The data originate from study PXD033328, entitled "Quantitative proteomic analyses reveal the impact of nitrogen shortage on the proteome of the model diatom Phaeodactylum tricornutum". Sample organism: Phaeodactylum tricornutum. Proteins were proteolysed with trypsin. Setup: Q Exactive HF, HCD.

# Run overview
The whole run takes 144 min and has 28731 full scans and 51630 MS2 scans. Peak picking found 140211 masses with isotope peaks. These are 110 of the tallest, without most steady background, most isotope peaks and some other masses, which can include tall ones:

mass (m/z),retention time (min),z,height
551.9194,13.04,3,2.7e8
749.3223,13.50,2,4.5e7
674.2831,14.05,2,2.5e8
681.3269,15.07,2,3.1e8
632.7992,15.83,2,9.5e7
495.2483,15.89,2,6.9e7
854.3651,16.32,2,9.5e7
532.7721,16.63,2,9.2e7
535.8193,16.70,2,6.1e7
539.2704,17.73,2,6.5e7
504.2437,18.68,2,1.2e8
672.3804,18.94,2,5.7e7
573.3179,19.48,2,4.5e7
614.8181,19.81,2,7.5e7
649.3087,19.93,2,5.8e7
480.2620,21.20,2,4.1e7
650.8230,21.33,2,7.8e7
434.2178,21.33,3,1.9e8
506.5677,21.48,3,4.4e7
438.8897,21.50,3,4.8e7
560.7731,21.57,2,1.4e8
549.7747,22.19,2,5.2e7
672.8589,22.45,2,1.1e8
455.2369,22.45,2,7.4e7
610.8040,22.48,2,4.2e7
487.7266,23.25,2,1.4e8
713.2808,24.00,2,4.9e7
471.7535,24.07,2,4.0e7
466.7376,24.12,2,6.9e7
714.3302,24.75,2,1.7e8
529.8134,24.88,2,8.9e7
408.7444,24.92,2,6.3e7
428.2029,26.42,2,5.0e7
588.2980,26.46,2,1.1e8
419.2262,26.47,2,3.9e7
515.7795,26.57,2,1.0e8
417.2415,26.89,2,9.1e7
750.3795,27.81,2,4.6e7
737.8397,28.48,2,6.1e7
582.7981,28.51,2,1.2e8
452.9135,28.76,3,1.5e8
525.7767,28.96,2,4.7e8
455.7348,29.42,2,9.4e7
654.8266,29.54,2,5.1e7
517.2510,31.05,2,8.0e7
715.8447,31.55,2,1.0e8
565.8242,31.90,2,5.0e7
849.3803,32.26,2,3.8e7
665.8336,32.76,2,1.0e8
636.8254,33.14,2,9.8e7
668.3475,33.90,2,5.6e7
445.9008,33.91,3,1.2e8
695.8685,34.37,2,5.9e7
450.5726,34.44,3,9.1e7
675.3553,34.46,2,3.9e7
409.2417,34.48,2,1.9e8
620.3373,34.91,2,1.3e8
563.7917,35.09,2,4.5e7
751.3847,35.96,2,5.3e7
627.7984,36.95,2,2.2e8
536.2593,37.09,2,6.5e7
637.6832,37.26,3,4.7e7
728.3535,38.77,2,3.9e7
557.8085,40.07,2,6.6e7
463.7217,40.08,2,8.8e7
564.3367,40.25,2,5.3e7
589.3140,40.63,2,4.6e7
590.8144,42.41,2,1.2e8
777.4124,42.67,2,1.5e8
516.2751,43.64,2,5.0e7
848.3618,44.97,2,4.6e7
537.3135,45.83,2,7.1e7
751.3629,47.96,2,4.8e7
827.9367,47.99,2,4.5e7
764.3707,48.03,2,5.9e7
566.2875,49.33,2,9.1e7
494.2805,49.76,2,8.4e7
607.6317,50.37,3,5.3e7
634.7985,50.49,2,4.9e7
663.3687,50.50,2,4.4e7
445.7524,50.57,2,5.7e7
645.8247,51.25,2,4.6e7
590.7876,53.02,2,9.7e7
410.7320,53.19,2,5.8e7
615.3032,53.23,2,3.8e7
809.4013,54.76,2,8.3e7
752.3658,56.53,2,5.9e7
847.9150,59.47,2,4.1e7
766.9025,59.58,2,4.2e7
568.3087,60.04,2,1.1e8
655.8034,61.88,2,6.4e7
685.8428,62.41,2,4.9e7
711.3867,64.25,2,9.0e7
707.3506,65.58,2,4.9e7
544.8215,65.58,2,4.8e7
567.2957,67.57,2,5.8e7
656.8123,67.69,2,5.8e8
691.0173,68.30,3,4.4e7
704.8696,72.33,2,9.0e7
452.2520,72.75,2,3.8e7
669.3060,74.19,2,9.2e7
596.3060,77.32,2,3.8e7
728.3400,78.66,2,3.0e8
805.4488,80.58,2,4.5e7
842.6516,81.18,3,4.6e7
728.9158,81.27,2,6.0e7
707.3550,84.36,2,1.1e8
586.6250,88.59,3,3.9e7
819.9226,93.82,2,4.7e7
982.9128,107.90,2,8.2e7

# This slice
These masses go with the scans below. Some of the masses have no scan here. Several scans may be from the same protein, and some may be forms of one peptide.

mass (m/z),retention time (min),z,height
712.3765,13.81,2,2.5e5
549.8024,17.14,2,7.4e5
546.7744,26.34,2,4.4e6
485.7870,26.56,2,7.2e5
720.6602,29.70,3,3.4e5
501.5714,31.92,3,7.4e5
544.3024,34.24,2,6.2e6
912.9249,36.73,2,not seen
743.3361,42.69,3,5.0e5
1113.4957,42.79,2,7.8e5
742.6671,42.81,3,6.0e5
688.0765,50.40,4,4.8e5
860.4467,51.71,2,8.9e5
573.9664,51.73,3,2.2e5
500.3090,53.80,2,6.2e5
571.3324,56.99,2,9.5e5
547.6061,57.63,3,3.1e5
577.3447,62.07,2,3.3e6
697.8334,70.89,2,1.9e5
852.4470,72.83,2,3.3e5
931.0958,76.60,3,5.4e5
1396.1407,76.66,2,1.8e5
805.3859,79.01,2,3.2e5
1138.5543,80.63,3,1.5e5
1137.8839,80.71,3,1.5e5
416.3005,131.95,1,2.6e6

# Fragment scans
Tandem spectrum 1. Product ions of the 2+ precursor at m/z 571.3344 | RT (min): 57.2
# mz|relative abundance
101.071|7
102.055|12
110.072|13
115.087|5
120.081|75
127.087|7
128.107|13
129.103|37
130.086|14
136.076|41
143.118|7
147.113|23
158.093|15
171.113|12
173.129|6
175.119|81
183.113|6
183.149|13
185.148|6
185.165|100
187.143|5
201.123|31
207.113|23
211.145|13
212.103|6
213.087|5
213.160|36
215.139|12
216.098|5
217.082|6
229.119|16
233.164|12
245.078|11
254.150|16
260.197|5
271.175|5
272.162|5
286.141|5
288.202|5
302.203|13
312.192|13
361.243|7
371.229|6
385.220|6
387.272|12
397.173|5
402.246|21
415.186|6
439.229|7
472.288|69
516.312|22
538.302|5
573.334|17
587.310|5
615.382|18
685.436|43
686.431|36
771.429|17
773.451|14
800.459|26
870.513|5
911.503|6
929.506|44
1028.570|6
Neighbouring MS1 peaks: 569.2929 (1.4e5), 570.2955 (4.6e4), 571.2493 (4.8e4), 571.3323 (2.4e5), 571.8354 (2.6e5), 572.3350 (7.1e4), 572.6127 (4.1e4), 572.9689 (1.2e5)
ID: LVEDLGIINR
ID confidence: strong
Source protein: Dihydroorotate dehydrogenase (quinone), mitochondrial (PTTT1_LOCUS23700, A0A8J9TME6)
Labelled peaks:
- 102.055: imm E
- 158.093: y1-NH3
- 175.119: y1
- 185.165: a2
- 213.160: b2
- 286.141: int(DLG)
- 385.220: y3-NH3
- 402.246: y3
- 415.186: int(EDLG)
- 685.436: y6
- 800.459: y7
- 911.503: y8-H2O
- 929.506: y8
- 1028.570: y9

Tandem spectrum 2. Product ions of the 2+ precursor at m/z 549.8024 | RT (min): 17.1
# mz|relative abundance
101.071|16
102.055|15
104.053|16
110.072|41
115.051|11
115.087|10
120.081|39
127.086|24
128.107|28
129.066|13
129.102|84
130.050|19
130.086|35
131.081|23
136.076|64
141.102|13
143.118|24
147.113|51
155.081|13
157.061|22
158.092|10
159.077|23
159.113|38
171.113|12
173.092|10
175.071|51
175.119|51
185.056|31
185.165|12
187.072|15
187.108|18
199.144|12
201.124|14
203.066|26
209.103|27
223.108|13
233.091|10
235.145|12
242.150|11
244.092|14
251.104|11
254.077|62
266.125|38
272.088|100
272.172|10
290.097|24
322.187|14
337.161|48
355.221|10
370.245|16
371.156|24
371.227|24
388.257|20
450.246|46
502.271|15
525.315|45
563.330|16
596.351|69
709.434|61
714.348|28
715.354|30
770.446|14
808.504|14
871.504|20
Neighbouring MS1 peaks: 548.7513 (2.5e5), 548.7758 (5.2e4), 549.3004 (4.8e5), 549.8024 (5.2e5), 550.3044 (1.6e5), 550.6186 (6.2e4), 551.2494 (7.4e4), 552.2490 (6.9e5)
ID: DSSVIAHQIK selected as M+1
ID confidence: very strong
Source protein: PDZ domain-containing protein (PHATRDRAFT_47657, B7G4F8)
Labelled peaks:
- 101.071: imm Q
- 110.072: imm H
- 129.102: y1-H2O
- 130.086: y1-NH3
- 147.113: y1
- 175.071: a2
- 185.056: b2-H2O
- 203.066: b2
- 272.088: b3-H2O
- 290.097: b3
- 322.187: int(IAH)
- 337.161: int(AHQ)
- 355.221: y6(2+)
- 370.245: y3-H2O
- 371.156: b4-H2O
- 371.227: y3-NH3
- 388.257: y3
- 450.246: int(IAHQ)
- 525.315: y4
- 596.351: y5
- 709.434: y6
- 808.504: y7

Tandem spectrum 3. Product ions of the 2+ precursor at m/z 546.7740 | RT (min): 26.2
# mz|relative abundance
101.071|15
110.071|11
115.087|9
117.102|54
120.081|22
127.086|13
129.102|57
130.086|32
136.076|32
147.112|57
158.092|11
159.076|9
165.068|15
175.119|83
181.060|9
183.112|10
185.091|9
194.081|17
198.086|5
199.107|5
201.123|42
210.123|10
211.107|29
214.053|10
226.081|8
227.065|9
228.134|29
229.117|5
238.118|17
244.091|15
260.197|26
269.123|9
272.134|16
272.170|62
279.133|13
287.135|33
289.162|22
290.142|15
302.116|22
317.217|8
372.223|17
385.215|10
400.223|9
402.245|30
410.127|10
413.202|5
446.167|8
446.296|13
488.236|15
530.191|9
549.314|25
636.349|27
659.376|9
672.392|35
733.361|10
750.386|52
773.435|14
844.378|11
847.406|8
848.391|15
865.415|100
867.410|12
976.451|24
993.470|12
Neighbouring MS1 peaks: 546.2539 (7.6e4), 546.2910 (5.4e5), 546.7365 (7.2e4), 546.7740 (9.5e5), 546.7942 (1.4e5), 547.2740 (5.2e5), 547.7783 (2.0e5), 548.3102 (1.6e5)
ID: VQDNSFLNR
ID confidence: very strong
Source protein: Uncharacterized protein (PHATRDRAFT_47006, B7G249)
Labelled peaks:
- 101.071: imm Q
- 120.081: imm F
- 158.092: y1-NH3
- 175.119: y1
- 210.123: b2-H2O
- 211.107: b2-NH3
- 228.134: b2
- 244.091: int(QD)
- 272.134: y2-NH3
- 289.162: y2
- 385.215: y3-NH3
- 402.245: y3
- 488.236: y8-H2O(2+)
- 549.314: y4
- 636.349: y5
- 733.361: y6-NH3
- 750.386: y6
- 847.406: y7-H2O
- 848.391: y7-NH3
- 865.415: y7
- 976.451: y8-NH3
- 993.470: y8

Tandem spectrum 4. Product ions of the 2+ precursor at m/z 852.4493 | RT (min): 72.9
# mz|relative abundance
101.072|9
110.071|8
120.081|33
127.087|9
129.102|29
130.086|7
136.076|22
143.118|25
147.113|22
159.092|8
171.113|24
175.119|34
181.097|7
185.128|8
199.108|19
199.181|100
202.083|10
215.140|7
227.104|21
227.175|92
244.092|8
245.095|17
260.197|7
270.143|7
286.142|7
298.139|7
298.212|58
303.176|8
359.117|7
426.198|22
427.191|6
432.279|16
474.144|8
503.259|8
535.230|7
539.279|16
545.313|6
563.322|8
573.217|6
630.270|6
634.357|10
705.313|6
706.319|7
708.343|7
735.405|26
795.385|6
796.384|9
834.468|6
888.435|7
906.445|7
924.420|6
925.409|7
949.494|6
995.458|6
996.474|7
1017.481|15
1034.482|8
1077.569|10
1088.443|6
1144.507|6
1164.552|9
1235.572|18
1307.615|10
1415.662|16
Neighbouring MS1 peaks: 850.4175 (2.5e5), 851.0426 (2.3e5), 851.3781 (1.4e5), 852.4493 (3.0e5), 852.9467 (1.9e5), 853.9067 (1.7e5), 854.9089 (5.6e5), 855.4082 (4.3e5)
ID: LIAVDDQDVTAMTAIK
ID confidence: very strong
Source protein: PDZ domain-containing protein (PHATRDRAFT_47657, B7G4F8)
Labelled peaks:
- 101.072: imm Q
- 129.102: y1-H2O
- 130.086: y1-NH3
- 143.118: int(AV-CO)
- 147.113: y1
- 171.113: int(AV)
- 185.128: int(IA)
- 199.181: a2
- 227.175: b2
- 244.092: int(DQ)
- 260.197: y2
- 298.212: b3
- 359.117: int(DDQ)
- 432.279: y4
- 474.144: int(DDQD)
- 539.279: y10(2+)
- 545.313: y5-H2O
- 563.322: y5
- 634.357: y6
- 735.405: y7
- 834.468: y8
- 949.494: y9
- 1077.569: y10
- 1307.615: y12

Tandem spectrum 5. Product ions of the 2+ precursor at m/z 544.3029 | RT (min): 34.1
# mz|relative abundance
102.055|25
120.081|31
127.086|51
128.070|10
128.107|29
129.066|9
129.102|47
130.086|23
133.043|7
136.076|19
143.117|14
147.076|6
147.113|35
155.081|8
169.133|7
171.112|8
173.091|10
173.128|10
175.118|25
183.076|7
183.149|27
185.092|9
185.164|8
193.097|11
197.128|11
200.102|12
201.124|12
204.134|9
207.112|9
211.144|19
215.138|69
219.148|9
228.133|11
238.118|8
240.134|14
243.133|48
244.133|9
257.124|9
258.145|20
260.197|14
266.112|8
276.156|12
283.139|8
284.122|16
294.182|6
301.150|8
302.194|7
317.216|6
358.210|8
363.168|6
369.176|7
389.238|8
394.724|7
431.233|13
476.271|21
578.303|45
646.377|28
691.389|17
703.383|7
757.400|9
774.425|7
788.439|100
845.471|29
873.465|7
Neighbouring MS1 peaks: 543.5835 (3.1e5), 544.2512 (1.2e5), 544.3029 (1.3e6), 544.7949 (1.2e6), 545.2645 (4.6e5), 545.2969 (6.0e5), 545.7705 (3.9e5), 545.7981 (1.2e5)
ID: LEAQGLSLEK
ID confidence: very strong
Source protein: Uncharacterized protein (PHATRDRAFT_47006, B7G249)
Labelled peaks:
- 102.055: imm E
- 129.102: y1-H2O
- 130.086: y1-NH3
- 147.113: y1
- 215.138: a2
- 243.133: b2
- 257.124: int(AQG)
- 258.145: y2-H2O
- 276.156: y2
- 389.238: y3
- 476.271: y4
- 646.377: y6
- 845.471: y8

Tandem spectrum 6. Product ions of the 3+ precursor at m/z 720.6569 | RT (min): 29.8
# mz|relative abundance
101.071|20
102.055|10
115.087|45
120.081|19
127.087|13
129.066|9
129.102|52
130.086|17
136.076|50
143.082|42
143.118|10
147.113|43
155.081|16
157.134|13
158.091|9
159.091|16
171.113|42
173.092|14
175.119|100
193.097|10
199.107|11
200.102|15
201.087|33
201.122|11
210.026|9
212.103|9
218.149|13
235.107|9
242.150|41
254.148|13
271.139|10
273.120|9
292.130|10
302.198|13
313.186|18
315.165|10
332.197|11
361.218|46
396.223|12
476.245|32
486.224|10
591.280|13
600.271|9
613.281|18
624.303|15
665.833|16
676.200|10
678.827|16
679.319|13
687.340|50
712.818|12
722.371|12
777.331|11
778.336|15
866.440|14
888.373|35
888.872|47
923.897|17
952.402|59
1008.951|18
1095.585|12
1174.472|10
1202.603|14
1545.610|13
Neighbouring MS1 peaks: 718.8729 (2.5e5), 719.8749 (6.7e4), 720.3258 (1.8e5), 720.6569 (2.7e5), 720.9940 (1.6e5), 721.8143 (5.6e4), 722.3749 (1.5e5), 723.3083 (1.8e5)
ID: AALGAGYDSEAQYDRDDSVR selected as M+1
ID confidence: strong
Source protein: PDZ domain-containing protein (PHATRDRAFT_47657, B7G4F8)
Labelled peaks:
- 101.071: imm Q
- 102.055: imm E
- 115.087: a2
- 136.076: imm Y
- 143.082: b2
- 158.091: y1-NH3
- 175.119: y1
- 242.150: int(ALG)
- 292.130: int(AGY)
- 313.186: b4
- 361.218: y3
- 476.245: y4
- 591.280: y5
- 778.336: y13(2+)
- 888.373: y15(2+)
- 888.872: y15(2+) M+1
- 923.897: y16(2+)
- 952.402: y17(2+)
- 1008.951: y18(2+)

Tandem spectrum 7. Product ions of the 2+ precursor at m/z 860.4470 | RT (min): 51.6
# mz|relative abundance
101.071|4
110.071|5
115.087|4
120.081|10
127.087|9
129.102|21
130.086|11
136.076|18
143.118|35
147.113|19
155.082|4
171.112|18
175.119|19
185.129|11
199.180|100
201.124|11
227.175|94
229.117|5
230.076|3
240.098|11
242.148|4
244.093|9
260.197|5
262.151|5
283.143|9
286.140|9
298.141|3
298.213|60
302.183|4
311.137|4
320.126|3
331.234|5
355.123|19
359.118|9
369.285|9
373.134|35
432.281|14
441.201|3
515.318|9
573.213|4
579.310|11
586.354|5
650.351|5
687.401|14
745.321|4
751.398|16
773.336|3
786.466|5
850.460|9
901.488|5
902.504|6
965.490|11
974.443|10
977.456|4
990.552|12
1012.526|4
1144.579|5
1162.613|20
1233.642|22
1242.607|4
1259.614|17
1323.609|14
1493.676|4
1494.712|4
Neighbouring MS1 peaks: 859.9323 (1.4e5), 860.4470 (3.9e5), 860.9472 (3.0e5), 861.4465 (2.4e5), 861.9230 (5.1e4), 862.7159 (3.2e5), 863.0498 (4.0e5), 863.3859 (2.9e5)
Against scan 4, the neutral mass is about 16.00 Da heavier. Shared peaks include scan 4's b2, b3, y1, y2 and y4. Moved by the same mass: scan 4's y5 to 579.310, y6 to 650.351, y7 to 751.398, y8 to 850.460, y9 to 965.490.
ID: LIAVDDQDVTAM(+15.99)TAIK
ID confidence: very strong
Source protein: PDZ domain-containing protein (PHATRDRAFT_47657, B7G4F8)
Labelled peaks:
- 101.071: imm Q
- 129.102: y1-H2O
- 130.086: y1-NH3
- 143.118: int(AV-CO)
- 147.113: y1
- 171.112: int(AV)
- 185.129: int(IA)
- 199.180: a2
- 201.124: int(VT)
- 227.175: b2
- 244.093: int(DQ)
- 260.197: y2
- 286.140: int(AVD)
- 298.213: b3
- 320.126: int(TAM(+15.99))
- 331.234: y3
- 359.118: int(DDQ)
- 432.281: y4
- 515.318: y5-CH4SO
- 579.310: y5
- 586.354: y6-CH4SO
- 650.351: y6
- 687.401: y7-CH4SO
- 751.398: y7
- 786.466: y8-CH4SO
- 850.460: y8
- 965.490: y9
- 1144.579: y11-CH4SO
- 1259.614: y12-CH4SO
- 1323.609: y12

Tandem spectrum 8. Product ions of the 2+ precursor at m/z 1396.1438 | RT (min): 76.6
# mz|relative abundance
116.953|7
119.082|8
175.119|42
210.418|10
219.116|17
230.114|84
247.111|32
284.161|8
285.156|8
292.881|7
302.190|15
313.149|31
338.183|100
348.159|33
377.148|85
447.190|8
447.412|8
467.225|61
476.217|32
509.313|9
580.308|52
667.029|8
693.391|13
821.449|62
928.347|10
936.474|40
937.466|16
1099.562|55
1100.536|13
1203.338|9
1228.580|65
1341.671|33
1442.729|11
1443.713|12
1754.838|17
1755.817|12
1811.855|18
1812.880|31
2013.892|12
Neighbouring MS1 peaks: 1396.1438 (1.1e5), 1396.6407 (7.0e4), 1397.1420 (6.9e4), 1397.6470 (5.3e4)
ID: TQM(+15.99)VTSDNSGPTNTIEYDQLLEYR
ID confidence: very strong
Source protein: PDZ domain-containing protein (PHATRDRAFT_47657, B7G4F8)
Labelled peaks:
- 175.119: y1
- 219.116: int(M(+15.99)V-CO)
- 230.114: b2
- 247.111: int(M(+15.99)V)
- 313.149: b3-CH4SO
- 338.183: y2
- 348.159: int(M(+15.99)VT)
- 377.148: b3
- 467.225: y3
- 476.217: b4
- 580.308: y4
- 693.391: y5
- 821.449: y6
- 936.474: y7
- 1099.562: y8
- 1228.580: y9
- 1341.671: y10
- 1442.729: y11
- 1754.838: y14
- 1811.855: y15

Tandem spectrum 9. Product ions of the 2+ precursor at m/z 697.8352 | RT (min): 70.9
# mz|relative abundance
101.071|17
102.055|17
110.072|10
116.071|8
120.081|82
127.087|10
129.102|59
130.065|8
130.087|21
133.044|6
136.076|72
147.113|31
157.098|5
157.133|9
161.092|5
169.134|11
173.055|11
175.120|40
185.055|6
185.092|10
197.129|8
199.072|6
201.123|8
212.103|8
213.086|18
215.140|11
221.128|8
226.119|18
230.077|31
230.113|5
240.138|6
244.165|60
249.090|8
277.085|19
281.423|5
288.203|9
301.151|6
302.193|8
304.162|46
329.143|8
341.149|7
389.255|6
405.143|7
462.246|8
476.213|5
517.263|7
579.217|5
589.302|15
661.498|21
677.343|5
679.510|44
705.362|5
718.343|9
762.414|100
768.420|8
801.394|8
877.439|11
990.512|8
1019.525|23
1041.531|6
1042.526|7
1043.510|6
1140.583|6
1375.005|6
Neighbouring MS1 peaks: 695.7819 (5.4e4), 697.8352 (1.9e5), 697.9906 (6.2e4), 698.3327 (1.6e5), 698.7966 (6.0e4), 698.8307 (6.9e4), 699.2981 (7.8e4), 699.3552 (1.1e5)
ID: M(+15.99)EQLDPFETLR
ID confidence: very strong
Source protein: Uncharacterized protein (PHATRDRAFT_49264, B7GA13)
Labelled peaks:
- 101.071: imm Q
- 102.055: imm E
- 120.081: imm F
- 175.120: y1
- 213.086: b2-CH4SO
- 249.090: a2
- 277.085: b2
- 288.203: y2
- 389.255: y3
- 405.143: b3
- 762.414: y6
- 877.439: y7

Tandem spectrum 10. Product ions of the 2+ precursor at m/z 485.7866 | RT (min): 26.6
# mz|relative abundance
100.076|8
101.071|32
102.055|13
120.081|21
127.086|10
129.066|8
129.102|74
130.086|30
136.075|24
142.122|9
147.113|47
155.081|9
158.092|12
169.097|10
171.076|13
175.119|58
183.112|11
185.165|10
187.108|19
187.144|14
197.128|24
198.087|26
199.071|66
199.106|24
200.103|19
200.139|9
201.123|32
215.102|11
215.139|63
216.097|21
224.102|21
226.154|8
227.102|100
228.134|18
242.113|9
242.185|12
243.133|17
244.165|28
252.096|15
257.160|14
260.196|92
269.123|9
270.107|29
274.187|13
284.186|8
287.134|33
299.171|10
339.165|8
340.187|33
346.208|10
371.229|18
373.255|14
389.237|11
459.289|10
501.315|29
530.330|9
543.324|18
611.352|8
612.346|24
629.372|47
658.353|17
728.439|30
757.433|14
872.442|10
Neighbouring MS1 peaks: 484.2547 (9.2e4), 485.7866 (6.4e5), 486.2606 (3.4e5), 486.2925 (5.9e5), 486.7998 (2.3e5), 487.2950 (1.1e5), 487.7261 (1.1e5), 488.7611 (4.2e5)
ID: ELVQQVVR
ID confidence: strong
Source protein: P-loop containing nucleoside triphosphate hydrolase protein (PHATRDRAFT_45898, B7FZ31)
Labelled peaks:
- 101.071: imm Q
- 102.055: a1
- 158.092: y1-NH3
- 175.119: y1
- 215.139: a2
- 243.133: b2
- 257.160: y2-NH3
- 274.187: y2
- 373.255: y3
- 501.315: y4
- 612.346: y5-NH3
- 629.372: y5
- 728.439: y6

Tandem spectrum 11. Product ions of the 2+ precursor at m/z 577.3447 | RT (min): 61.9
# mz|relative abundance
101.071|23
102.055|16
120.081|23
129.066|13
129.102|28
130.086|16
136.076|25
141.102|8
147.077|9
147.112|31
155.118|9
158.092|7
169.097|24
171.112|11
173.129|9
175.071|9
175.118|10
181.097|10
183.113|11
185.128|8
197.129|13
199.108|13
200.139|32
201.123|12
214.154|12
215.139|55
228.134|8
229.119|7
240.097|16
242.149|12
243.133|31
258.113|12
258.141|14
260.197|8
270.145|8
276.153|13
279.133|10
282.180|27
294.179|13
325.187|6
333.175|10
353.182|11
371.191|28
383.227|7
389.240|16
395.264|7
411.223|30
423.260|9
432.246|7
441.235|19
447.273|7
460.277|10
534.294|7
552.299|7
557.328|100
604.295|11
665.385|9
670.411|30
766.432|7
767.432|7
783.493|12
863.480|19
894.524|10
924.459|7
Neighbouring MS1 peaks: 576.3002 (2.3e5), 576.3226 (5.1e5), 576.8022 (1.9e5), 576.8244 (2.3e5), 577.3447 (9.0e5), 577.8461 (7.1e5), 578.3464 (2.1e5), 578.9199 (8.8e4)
ID: IEQILPALEK
ID confidence: very strong
Source protein: Uncharacterized protein (PHATRDRAFT_47006, B7G249)
Labelled peaks:
- 101.071: imm Q
- 102.055: imm E
- 129.102: y1-H2O
- 130.086: y1-NH3
- 147.112: y1
- 215.139: a2
- 243.133: b2
- 258.141: y2-H2O
- 276.153: y2
- 282.180: int(LPA)
- 353.182: b3-H2O
- 371.191: b3
- 389.240: y3
- 395.264: int(ILPA)
- 411.223: int(PALE)
- 447.273: y8-H2O(2+)
- 460.277: y4
- 557.328: y5
- 670.411: y6
- 783.493: y7
- 894.524: y8-NH3
Likely also present: SSIPTIEYLK/2 at m/z 575.82, with b2 175.071, y2 260.197, y3 423.260, y4 552.299, y5 665.385, y6 766.432, y7 863.480

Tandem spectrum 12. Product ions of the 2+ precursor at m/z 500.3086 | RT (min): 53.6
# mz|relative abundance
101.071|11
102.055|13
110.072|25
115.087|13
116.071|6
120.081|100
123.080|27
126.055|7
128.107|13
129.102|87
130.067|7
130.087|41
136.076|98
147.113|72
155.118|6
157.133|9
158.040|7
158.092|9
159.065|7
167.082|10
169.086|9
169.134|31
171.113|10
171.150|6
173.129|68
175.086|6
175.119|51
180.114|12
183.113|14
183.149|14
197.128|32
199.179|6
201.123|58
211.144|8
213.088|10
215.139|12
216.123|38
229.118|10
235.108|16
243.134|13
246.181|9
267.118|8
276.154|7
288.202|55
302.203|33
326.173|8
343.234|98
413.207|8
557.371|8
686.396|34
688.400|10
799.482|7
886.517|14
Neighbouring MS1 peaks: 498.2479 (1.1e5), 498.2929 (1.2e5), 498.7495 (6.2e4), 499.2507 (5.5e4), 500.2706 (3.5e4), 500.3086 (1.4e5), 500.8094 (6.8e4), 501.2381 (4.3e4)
ID: ISIETLPVK
ID confidence: very strong
Source protein: Dihydroorotate dehydrogenase (quinone), mitochondrial (PTTT1_LOCUS23700, A0A8J9TME6)
Labelled peaks:
- 102.055: imm E
- 129.102: y1-H2O
- 130.087: y1-NH3
- 147.113: y1
- 173.129: a2
- 183.113: b2-H2O
- 201.123: b2
- 246.181: y2
- 343.234: y3
- 557.371: y5
- 686.396: y6
- 799.482: y7
- 886.517: y8

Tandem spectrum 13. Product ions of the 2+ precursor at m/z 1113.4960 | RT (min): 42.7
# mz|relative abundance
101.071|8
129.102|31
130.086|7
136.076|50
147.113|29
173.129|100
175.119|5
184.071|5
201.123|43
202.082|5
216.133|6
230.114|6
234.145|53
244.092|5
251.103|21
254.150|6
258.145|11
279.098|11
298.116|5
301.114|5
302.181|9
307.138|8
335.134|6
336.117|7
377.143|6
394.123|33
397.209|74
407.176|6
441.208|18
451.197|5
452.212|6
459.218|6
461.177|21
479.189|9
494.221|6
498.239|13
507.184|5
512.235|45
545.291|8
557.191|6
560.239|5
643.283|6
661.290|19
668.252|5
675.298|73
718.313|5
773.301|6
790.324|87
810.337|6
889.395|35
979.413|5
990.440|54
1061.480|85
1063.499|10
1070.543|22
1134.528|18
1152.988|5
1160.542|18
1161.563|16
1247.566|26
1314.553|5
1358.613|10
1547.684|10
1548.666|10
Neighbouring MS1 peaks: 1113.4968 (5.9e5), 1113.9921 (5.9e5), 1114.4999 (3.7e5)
ID: TVGSGGGYGDQSVATVDYDYSK
ID confidence: very strong
Source protein: PDZ domain-containing protein (PHATRDRAFT_47657, B7G4F8)
Labelled peaks:
- 101.071: imm Q
- 129.102: y1-H2O
- 130.086: y1-NH3
- 136.076: imm Y
- 147.113: y1
- 173.129: a2
- 184.071: int(GSG-H2O)
- 201.123: b2
- 202.082: int(GSG)
- 216.133: y2-H2O
- 234.145: y2
- 244.092: int(DQ)
- 251.103: int(YS)
- 258.145: b3
- 279.098: int(DY)
- 301.114: int(GDQ)
- 335.134: int(GGGY)
- 336.117: int(YGD)
- 394.123: int(DYD)
- 397.209: y3
- 441.208: b6-H2O
- 459.218: b6
- 494.221: y4-H2O
- 512.235: y4
- 557.191: int(DYDY)
- 661.290: b8-H2O
- 675.298: y5
- 718.313: b9-H2O
- 773.301: y6-NH3
- 790.324: y6
- 889.395: y7
- 979.413: b11
- 990.440: y8
- 1061.480: y9
- 1160.542: y10
- 1247.566: y11
- 1358.613: y12-NH3
- 1547.684: y14

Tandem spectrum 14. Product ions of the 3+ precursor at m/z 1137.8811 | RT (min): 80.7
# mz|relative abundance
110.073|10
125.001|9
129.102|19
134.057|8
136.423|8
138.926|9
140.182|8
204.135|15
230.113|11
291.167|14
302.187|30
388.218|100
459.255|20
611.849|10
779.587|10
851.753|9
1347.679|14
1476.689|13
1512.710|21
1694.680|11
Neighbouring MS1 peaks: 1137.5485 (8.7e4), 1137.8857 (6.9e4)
ID: AALGAGYDSEAQYDRDDSVREEIIEVVAPSGK selected as M+1
ID confidence: weak
Source protein: PDZ domain-containing protein (PHATRDRAFT_47657, B7G4F8), if the peptide is right
Labelled peaks:
- 129.102: y1-H2O
- 204.135: y2
- 291.167: y3
- 388.218: y4
- 459.255: y5
- 1476.689: b27(2+)

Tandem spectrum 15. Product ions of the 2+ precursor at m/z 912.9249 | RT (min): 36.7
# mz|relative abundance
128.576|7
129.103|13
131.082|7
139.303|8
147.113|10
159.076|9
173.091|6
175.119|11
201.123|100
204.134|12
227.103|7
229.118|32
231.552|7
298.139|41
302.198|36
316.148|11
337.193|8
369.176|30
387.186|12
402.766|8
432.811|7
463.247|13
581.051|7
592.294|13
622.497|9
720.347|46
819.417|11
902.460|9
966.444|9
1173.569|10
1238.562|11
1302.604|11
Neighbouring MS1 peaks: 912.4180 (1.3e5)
ID: DISAAEGDVM(+15.99)VGAETGTGK selected as M+1
ID confidence: very strong
Source protein: P-loop containing nucleoside triphosphate hydrolase protein (PHATRDRAFT_45898, B7FZ31)
Labelled peaks:
- 129.103: y1-H2O
- 131.082: int(SA-CO)
- 147.113: y1
- 159.076: int(SA)
- 201.123: a2
- 204.134: y2
- 229.118: b2
- 298.139: b3-H2O
- 316.148: b3
- 369.176: b4-H2O
- 387.186: b4
- 463.247: y5
- 592.294: y6
- 720.347: y8
- 819.417: y9
- 902.460: y10-CH4SO
- 966.444: y10
- 1173.569: y13-CH4SO
- 1302.604: y14-CH4SO

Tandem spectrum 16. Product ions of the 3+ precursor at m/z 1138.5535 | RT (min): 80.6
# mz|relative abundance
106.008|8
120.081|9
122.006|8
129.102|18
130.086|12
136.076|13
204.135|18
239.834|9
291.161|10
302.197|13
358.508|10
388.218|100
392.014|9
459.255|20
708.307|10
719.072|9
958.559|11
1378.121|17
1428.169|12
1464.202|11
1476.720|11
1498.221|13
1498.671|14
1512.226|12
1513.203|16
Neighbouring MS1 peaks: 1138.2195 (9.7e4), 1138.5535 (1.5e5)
ID: AALGAGYDSEAQYDRDDSVREEIIEVVAPSGK selected as M+3
ID confidence: weak
Source protein: PDZ domain-containing protein (PHATRDRAFT_47657, B7G4F8), if the peptide is right
Labelled peaks:
- 129.102: y1-H2O
- 130.086: y1-NH3
- 136.076: imm Y
- 204.135: y2
- 291.161: y3
- 388.218: y4
- 459.255: y5
- 1476.720: b27(2+)
- 1512.226: b28(2+)

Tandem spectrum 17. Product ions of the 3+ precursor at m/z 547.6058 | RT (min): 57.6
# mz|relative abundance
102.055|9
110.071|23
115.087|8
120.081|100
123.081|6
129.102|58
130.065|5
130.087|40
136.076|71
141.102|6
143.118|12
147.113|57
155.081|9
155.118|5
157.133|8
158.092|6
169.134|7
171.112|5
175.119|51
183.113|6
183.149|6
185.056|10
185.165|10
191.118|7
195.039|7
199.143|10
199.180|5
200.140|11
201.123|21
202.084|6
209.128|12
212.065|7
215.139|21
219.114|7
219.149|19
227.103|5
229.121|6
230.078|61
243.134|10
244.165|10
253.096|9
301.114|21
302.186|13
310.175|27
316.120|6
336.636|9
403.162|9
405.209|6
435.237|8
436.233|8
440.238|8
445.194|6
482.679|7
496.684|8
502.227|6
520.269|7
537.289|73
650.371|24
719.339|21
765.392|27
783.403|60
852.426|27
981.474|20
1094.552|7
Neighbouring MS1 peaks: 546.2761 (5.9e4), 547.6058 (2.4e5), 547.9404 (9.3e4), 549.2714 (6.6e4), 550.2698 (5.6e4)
ID: DNAFVLESDIPGHAR
ID confidence: very strong
Source protein: C3H1-type domain-containing protein (PHATRDRAFT_47824, B7G517)
Labelled peaks:
- 102.055: imm E
- 110.071: imm H
- 120.081: imm F
- 155.081: int(PG)
- 158.092: y1-NH3
- 175.119: y1
- 191.118: int(AF-CO)
- 202.084: a2
- 212.065: b2-H2O
- 215.139: int(LE-CO)
- 219.114: int(AF)
- 230.078: b2
- 243.134: int(LE)
- 301.114: b3
- 440.238: y4
- 445.194: int(LESD)
- 520.269: y5-NH3
- 537.289: y5
- 650.371: y6
- 765.392: y7
- 852.426: y8
- 981.474: y9
- 1094.552: y10

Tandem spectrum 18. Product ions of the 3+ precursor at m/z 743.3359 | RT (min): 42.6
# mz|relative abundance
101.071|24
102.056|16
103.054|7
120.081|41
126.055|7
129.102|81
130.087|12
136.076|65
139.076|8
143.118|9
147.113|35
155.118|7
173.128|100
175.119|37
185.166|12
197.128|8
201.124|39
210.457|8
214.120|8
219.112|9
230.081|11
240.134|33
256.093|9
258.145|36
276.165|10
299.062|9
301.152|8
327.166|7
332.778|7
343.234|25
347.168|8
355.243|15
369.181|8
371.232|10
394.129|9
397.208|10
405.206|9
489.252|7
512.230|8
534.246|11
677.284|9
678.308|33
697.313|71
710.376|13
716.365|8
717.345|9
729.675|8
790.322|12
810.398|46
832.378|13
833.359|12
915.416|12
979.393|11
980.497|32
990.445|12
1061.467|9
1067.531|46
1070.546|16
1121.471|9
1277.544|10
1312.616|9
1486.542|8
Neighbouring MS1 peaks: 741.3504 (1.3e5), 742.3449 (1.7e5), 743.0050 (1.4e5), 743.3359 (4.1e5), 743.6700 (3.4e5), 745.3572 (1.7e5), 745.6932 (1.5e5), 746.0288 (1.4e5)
ID: TVGSGGGYGDQSVATVDYDYSK selected as M+2
ID confidence: strong
Source protein: PDZ domain-containing protein (PHATRDRAFT_47657, B7G4F8)
Labelled peaks:
- 101.071: imm Q
- 129.102: y1-H2O
- 130.087: y1-NH3
- 136.076: imm Y
- 147.113: y1
- 173.128: a2
- 201.124: b2
- 240.134: b3-H2O
- 258.145: b3
- 301.152: int(VGSG)
- 327.166: b4-H2O
- 397.208: y3
- 512.230: y4
- 790.322: y6
- 833.359: b10-H2O
- 979.393: b11
- 990.445: y8
- 1061.467: y9

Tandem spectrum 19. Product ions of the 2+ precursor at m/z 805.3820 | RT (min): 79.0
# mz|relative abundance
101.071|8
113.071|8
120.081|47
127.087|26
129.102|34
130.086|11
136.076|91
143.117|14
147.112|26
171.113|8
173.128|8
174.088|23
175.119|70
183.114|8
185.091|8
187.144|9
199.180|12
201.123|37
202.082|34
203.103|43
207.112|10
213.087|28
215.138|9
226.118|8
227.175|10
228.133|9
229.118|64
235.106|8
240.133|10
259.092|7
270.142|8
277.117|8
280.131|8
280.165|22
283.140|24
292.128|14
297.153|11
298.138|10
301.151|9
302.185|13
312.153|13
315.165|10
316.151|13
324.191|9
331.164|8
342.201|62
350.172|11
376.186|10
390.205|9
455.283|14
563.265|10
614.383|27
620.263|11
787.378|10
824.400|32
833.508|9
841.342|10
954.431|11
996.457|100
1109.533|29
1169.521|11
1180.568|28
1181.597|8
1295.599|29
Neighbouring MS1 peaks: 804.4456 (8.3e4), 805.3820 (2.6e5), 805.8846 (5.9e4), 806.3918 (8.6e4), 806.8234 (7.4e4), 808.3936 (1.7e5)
ID: NSLDAIGDYVC(+57.02)NIR
ID confidence: very strong
Source protein: Dihydroorotate dehydrogenase (quinone), mitochondrial (PTTT1_LOCUS23700, A0A8J9TME6)
Labelled peaks:
- 136.076: imm Y
- 174.088: a2
- 175.119: y1
- 202.082: b2
- 297.153: b3-H2O
- 298.138: b3-NH3
- 315.165: b3
- 316.151: int(SLD)
- 824.400: y6
- 996.457: y8
- 1109.533: y9
- 1180.568: y10
- 1295.599: y11

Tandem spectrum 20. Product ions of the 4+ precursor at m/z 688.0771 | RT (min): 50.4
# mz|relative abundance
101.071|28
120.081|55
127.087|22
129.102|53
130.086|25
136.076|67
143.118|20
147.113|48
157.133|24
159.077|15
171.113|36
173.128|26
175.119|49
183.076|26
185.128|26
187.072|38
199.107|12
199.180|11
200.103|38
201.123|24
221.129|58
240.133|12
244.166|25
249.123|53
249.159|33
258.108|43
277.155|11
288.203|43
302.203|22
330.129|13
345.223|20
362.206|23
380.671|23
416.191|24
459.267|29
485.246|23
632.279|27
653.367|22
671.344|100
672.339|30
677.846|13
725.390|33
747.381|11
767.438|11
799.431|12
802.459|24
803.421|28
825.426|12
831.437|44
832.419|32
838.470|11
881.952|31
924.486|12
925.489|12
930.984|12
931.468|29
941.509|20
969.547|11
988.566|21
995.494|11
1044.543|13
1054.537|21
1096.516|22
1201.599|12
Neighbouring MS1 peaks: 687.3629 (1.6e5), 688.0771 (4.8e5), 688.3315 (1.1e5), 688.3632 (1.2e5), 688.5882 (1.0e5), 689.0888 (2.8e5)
ID: unknown

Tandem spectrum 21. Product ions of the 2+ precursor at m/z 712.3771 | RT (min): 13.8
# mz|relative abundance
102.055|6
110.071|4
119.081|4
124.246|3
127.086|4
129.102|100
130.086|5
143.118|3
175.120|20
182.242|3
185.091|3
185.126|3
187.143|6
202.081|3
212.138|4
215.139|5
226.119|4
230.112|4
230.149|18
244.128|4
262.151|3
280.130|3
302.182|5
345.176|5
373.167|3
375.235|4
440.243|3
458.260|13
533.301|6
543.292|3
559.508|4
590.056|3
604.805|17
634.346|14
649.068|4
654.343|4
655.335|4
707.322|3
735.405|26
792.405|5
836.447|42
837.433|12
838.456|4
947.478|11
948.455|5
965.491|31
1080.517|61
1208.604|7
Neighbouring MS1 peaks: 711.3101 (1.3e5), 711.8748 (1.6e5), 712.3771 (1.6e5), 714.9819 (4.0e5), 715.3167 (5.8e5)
ID: LTKDETTTGTLSR selected as M+1
ID confidence: very strong
Source protein: PDZ domain-containing protein (PHATRDRAFT_47657, B7G4F8)
Labelled peaks:
- 102.055: imm E
- 175.120: y1
- 187.143: a2
- 212.138: int(TK-H2O)
- 215.139: b2
- 230.149: int(TK)
- 244.128: int(KD)
- 262.151: y2
- 345.176: int(TKD)
- 375.235: y3
- 440.243: b4-H2O
- 458.260: b4
- 533.301: y5
- 604.805: y11(2+)
- 634.346: y6
- 655.335: y12(2+)
- 735.405: y7
- 836.447: y8
- 947.478: b9
- 948.455: y9-NH3
- 965.491: y9
- 1080.517: y10
- 1208.604: y11

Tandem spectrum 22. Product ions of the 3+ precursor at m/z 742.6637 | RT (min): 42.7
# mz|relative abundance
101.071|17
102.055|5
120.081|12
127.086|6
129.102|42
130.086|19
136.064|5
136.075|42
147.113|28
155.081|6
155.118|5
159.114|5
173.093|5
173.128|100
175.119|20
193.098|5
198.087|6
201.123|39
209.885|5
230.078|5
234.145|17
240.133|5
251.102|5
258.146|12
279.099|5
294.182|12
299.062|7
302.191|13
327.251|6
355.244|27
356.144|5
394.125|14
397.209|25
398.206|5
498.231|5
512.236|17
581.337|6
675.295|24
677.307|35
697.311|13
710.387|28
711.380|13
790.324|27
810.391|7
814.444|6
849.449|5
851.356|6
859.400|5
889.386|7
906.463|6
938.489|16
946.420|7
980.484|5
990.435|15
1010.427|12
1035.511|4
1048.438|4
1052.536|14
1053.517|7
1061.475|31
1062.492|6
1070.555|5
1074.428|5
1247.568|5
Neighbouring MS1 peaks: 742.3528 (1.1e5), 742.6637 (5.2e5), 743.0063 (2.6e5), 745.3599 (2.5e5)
The same neutral mass as scan 13, at another charge and at about the same time. The peaks in common include scan 13's y3, y4, y5, y6, y7, y8, y9 and y11.
ID: TVGSGGGYGDQSVATVDYDYSK
ID confidence: very strong
Source protein: PDZ domain-containing protein (PHATRDRAFT_47657, B7G4F8)
Labelled peaks:
- 101.071: imm Q
- 129.102: y1-H2O
- 130.086: y1-NH3
- 136.075: imm Y
- 147.113: y1
- 155.081: int(AT-H2O)
- 173.093: int(AT)
- 173.128: a2
- 201.123: b2
- 234.145: y2
- 240.133: b3-H2O
- 251.102: int(YS)
- 258.146: b3
- 279.099: int(DY)
- 394.125: int(DYD)
- 397.209: y3
- 498.231: b7-H2O
- 512.236: y4
- 675.295: y5
- 790.324: y6
- 851.356: b10
- 889.386: y7
- 990.435: y8
- 1048.438: b12-H2O
- 1061.475: y9
- 1247.568: y11

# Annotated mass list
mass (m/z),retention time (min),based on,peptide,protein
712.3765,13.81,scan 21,LTKDETTTGTLSR selected as M+1,PDZ domain-containing protein (B7G4F8)
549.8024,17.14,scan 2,DSSVIAHQIK selected as M+1,PDZ domain-containing protein (B7G4F8)
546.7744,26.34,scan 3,VQDNSFLNR,Uncharacterized protein (B7G249)
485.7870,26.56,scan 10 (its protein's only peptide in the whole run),ELVQQVVR,P-loop containing nucleoside triphosphate hydrolase protein (B7FZ31) (rests on one peptide)
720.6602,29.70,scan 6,AALGAGYDSEAQYDRDDSVR selected as M+1,PDZ domain-containing protein (B7G4F8)
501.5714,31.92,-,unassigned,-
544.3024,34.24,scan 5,LEAQGLSLEK,Uncharacterized protein (B7G249)
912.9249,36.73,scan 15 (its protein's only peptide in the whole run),DISAAEGDVM(+15.99)VGAETGTGK selected as M+1,P-loop containing nucleoside triphosphate hydrolase protein (B7FZ31) (rests on one peptide)
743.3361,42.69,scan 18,TVGSGGGYGDQSVATVDYDYSK selected as M+2,PDZ domain-containing protein (B7G4F8)
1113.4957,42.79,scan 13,TVGSGGGYGDQSVATVDYDYSK,PDZ domain-containing protein (B7G4F8)
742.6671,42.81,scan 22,TVGSGGGYGDQSVATVDYDYSK,PDZ domain-containing protein (B7G4F8)
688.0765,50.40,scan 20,unassigned,-
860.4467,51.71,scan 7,LIAVDDQDVTAM(+15.99)TAIK,PDZ domain-containing protein (B7G4F8)
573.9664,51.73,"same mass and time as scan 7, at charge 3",LIAVDDQDVTAM(+15.99)TAIK,PDZ domain-containing protein (B7G4F8)
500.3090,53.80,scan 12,ISIETLPVK,"Dihydroorotate dehydrogenase (quinone), mitochondrial (A0A8J9TME6)"
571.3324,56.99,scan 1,LVEDLGIINR,"Dihydroorotate dehydrogenase (quinone), mitochondrial (A0A8J9TME6)"
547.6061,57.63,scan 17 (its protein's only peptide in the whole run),DNAFVLESDIPGHAR,C3H1-type domain-containing protein (B7G517) (rests on one peptide)
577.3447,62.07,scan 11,IEQILPALEK,Uncharacterized protein (B7G249)
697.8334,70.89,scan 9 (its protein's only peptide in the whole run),M(+15.99)EQLDPFETLR,Uncharacterized protein (B7GA13) (rests on one peptide)
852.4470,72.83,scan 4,LIAVDDQDVTAMTAIK,PDZ domain-containing protein (B7G4F8)
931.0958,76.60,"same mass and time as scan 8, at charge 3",TQM(+15.99)VTSDNSGPTNTIEYDQLLEYR,PDZ domain-containing protein (B7G4F8)
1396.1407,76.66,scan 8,TQM(+15.99)VTSDNSGPTNTIEYDQLLEYR,PDZ domain-containing protein (B7G4F8)
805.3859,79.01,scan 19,NSLDAIGDYVC(+57.02)NIR,"Dihydroorotate dehydrogenase (quinone), mitochondrial (A0A8J9TME6)"
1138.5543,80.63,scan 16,AALGAGYDSEAQYDRDDSVREEIIEVVAPSGK selected as M+3 (uncertain),"PDZ domain-containing protein (B7G4F8), if the peptide is right"
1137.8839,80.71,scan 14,AALGAGYDSEAQYDRDDSVREEIIEVVAPSGK selected as M+1 (uncertain),"PDZ domain-containing protein (B7G4F8), if the peptide is right"
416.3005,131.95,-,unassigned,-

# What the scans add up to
- Scans 1, 12 and 19: 3 peptides of Dihydroorotate dehydrogenase (quinone), mitochondrial (PTTT1_LOCUS23700, A0A8J9TME6). These scans cover residues 149-158, 216-229 and 443-451 of its 456 residues.
- Scans 2, 4, 6, 7, 8, 13, 18, 21 and 22: 6 peptides of PDZ domain-containing protein (PHATRDRAFT_47657, B7G4F8). These scans cover residues 270-293, 418-439, 463-495, 527-536 and 541-556 of its 583 residues. Scans 14 and 16 may belong here too.
- Scans 3, 5 and 11: 3 peptides of Uncharacterized protein (PHATRDRAFT_47006, B7G249). These scans cover residues 67-75 and 101-120 of its 219 residues.
- Scans 10 and 15: 2 peptides of P-loop containing nucleoside triphosphate hydrolase protein (PHATRDRAFT_45898, B7FZ31). These scans cover residues 124-142 and 183-190 of its 750 residues.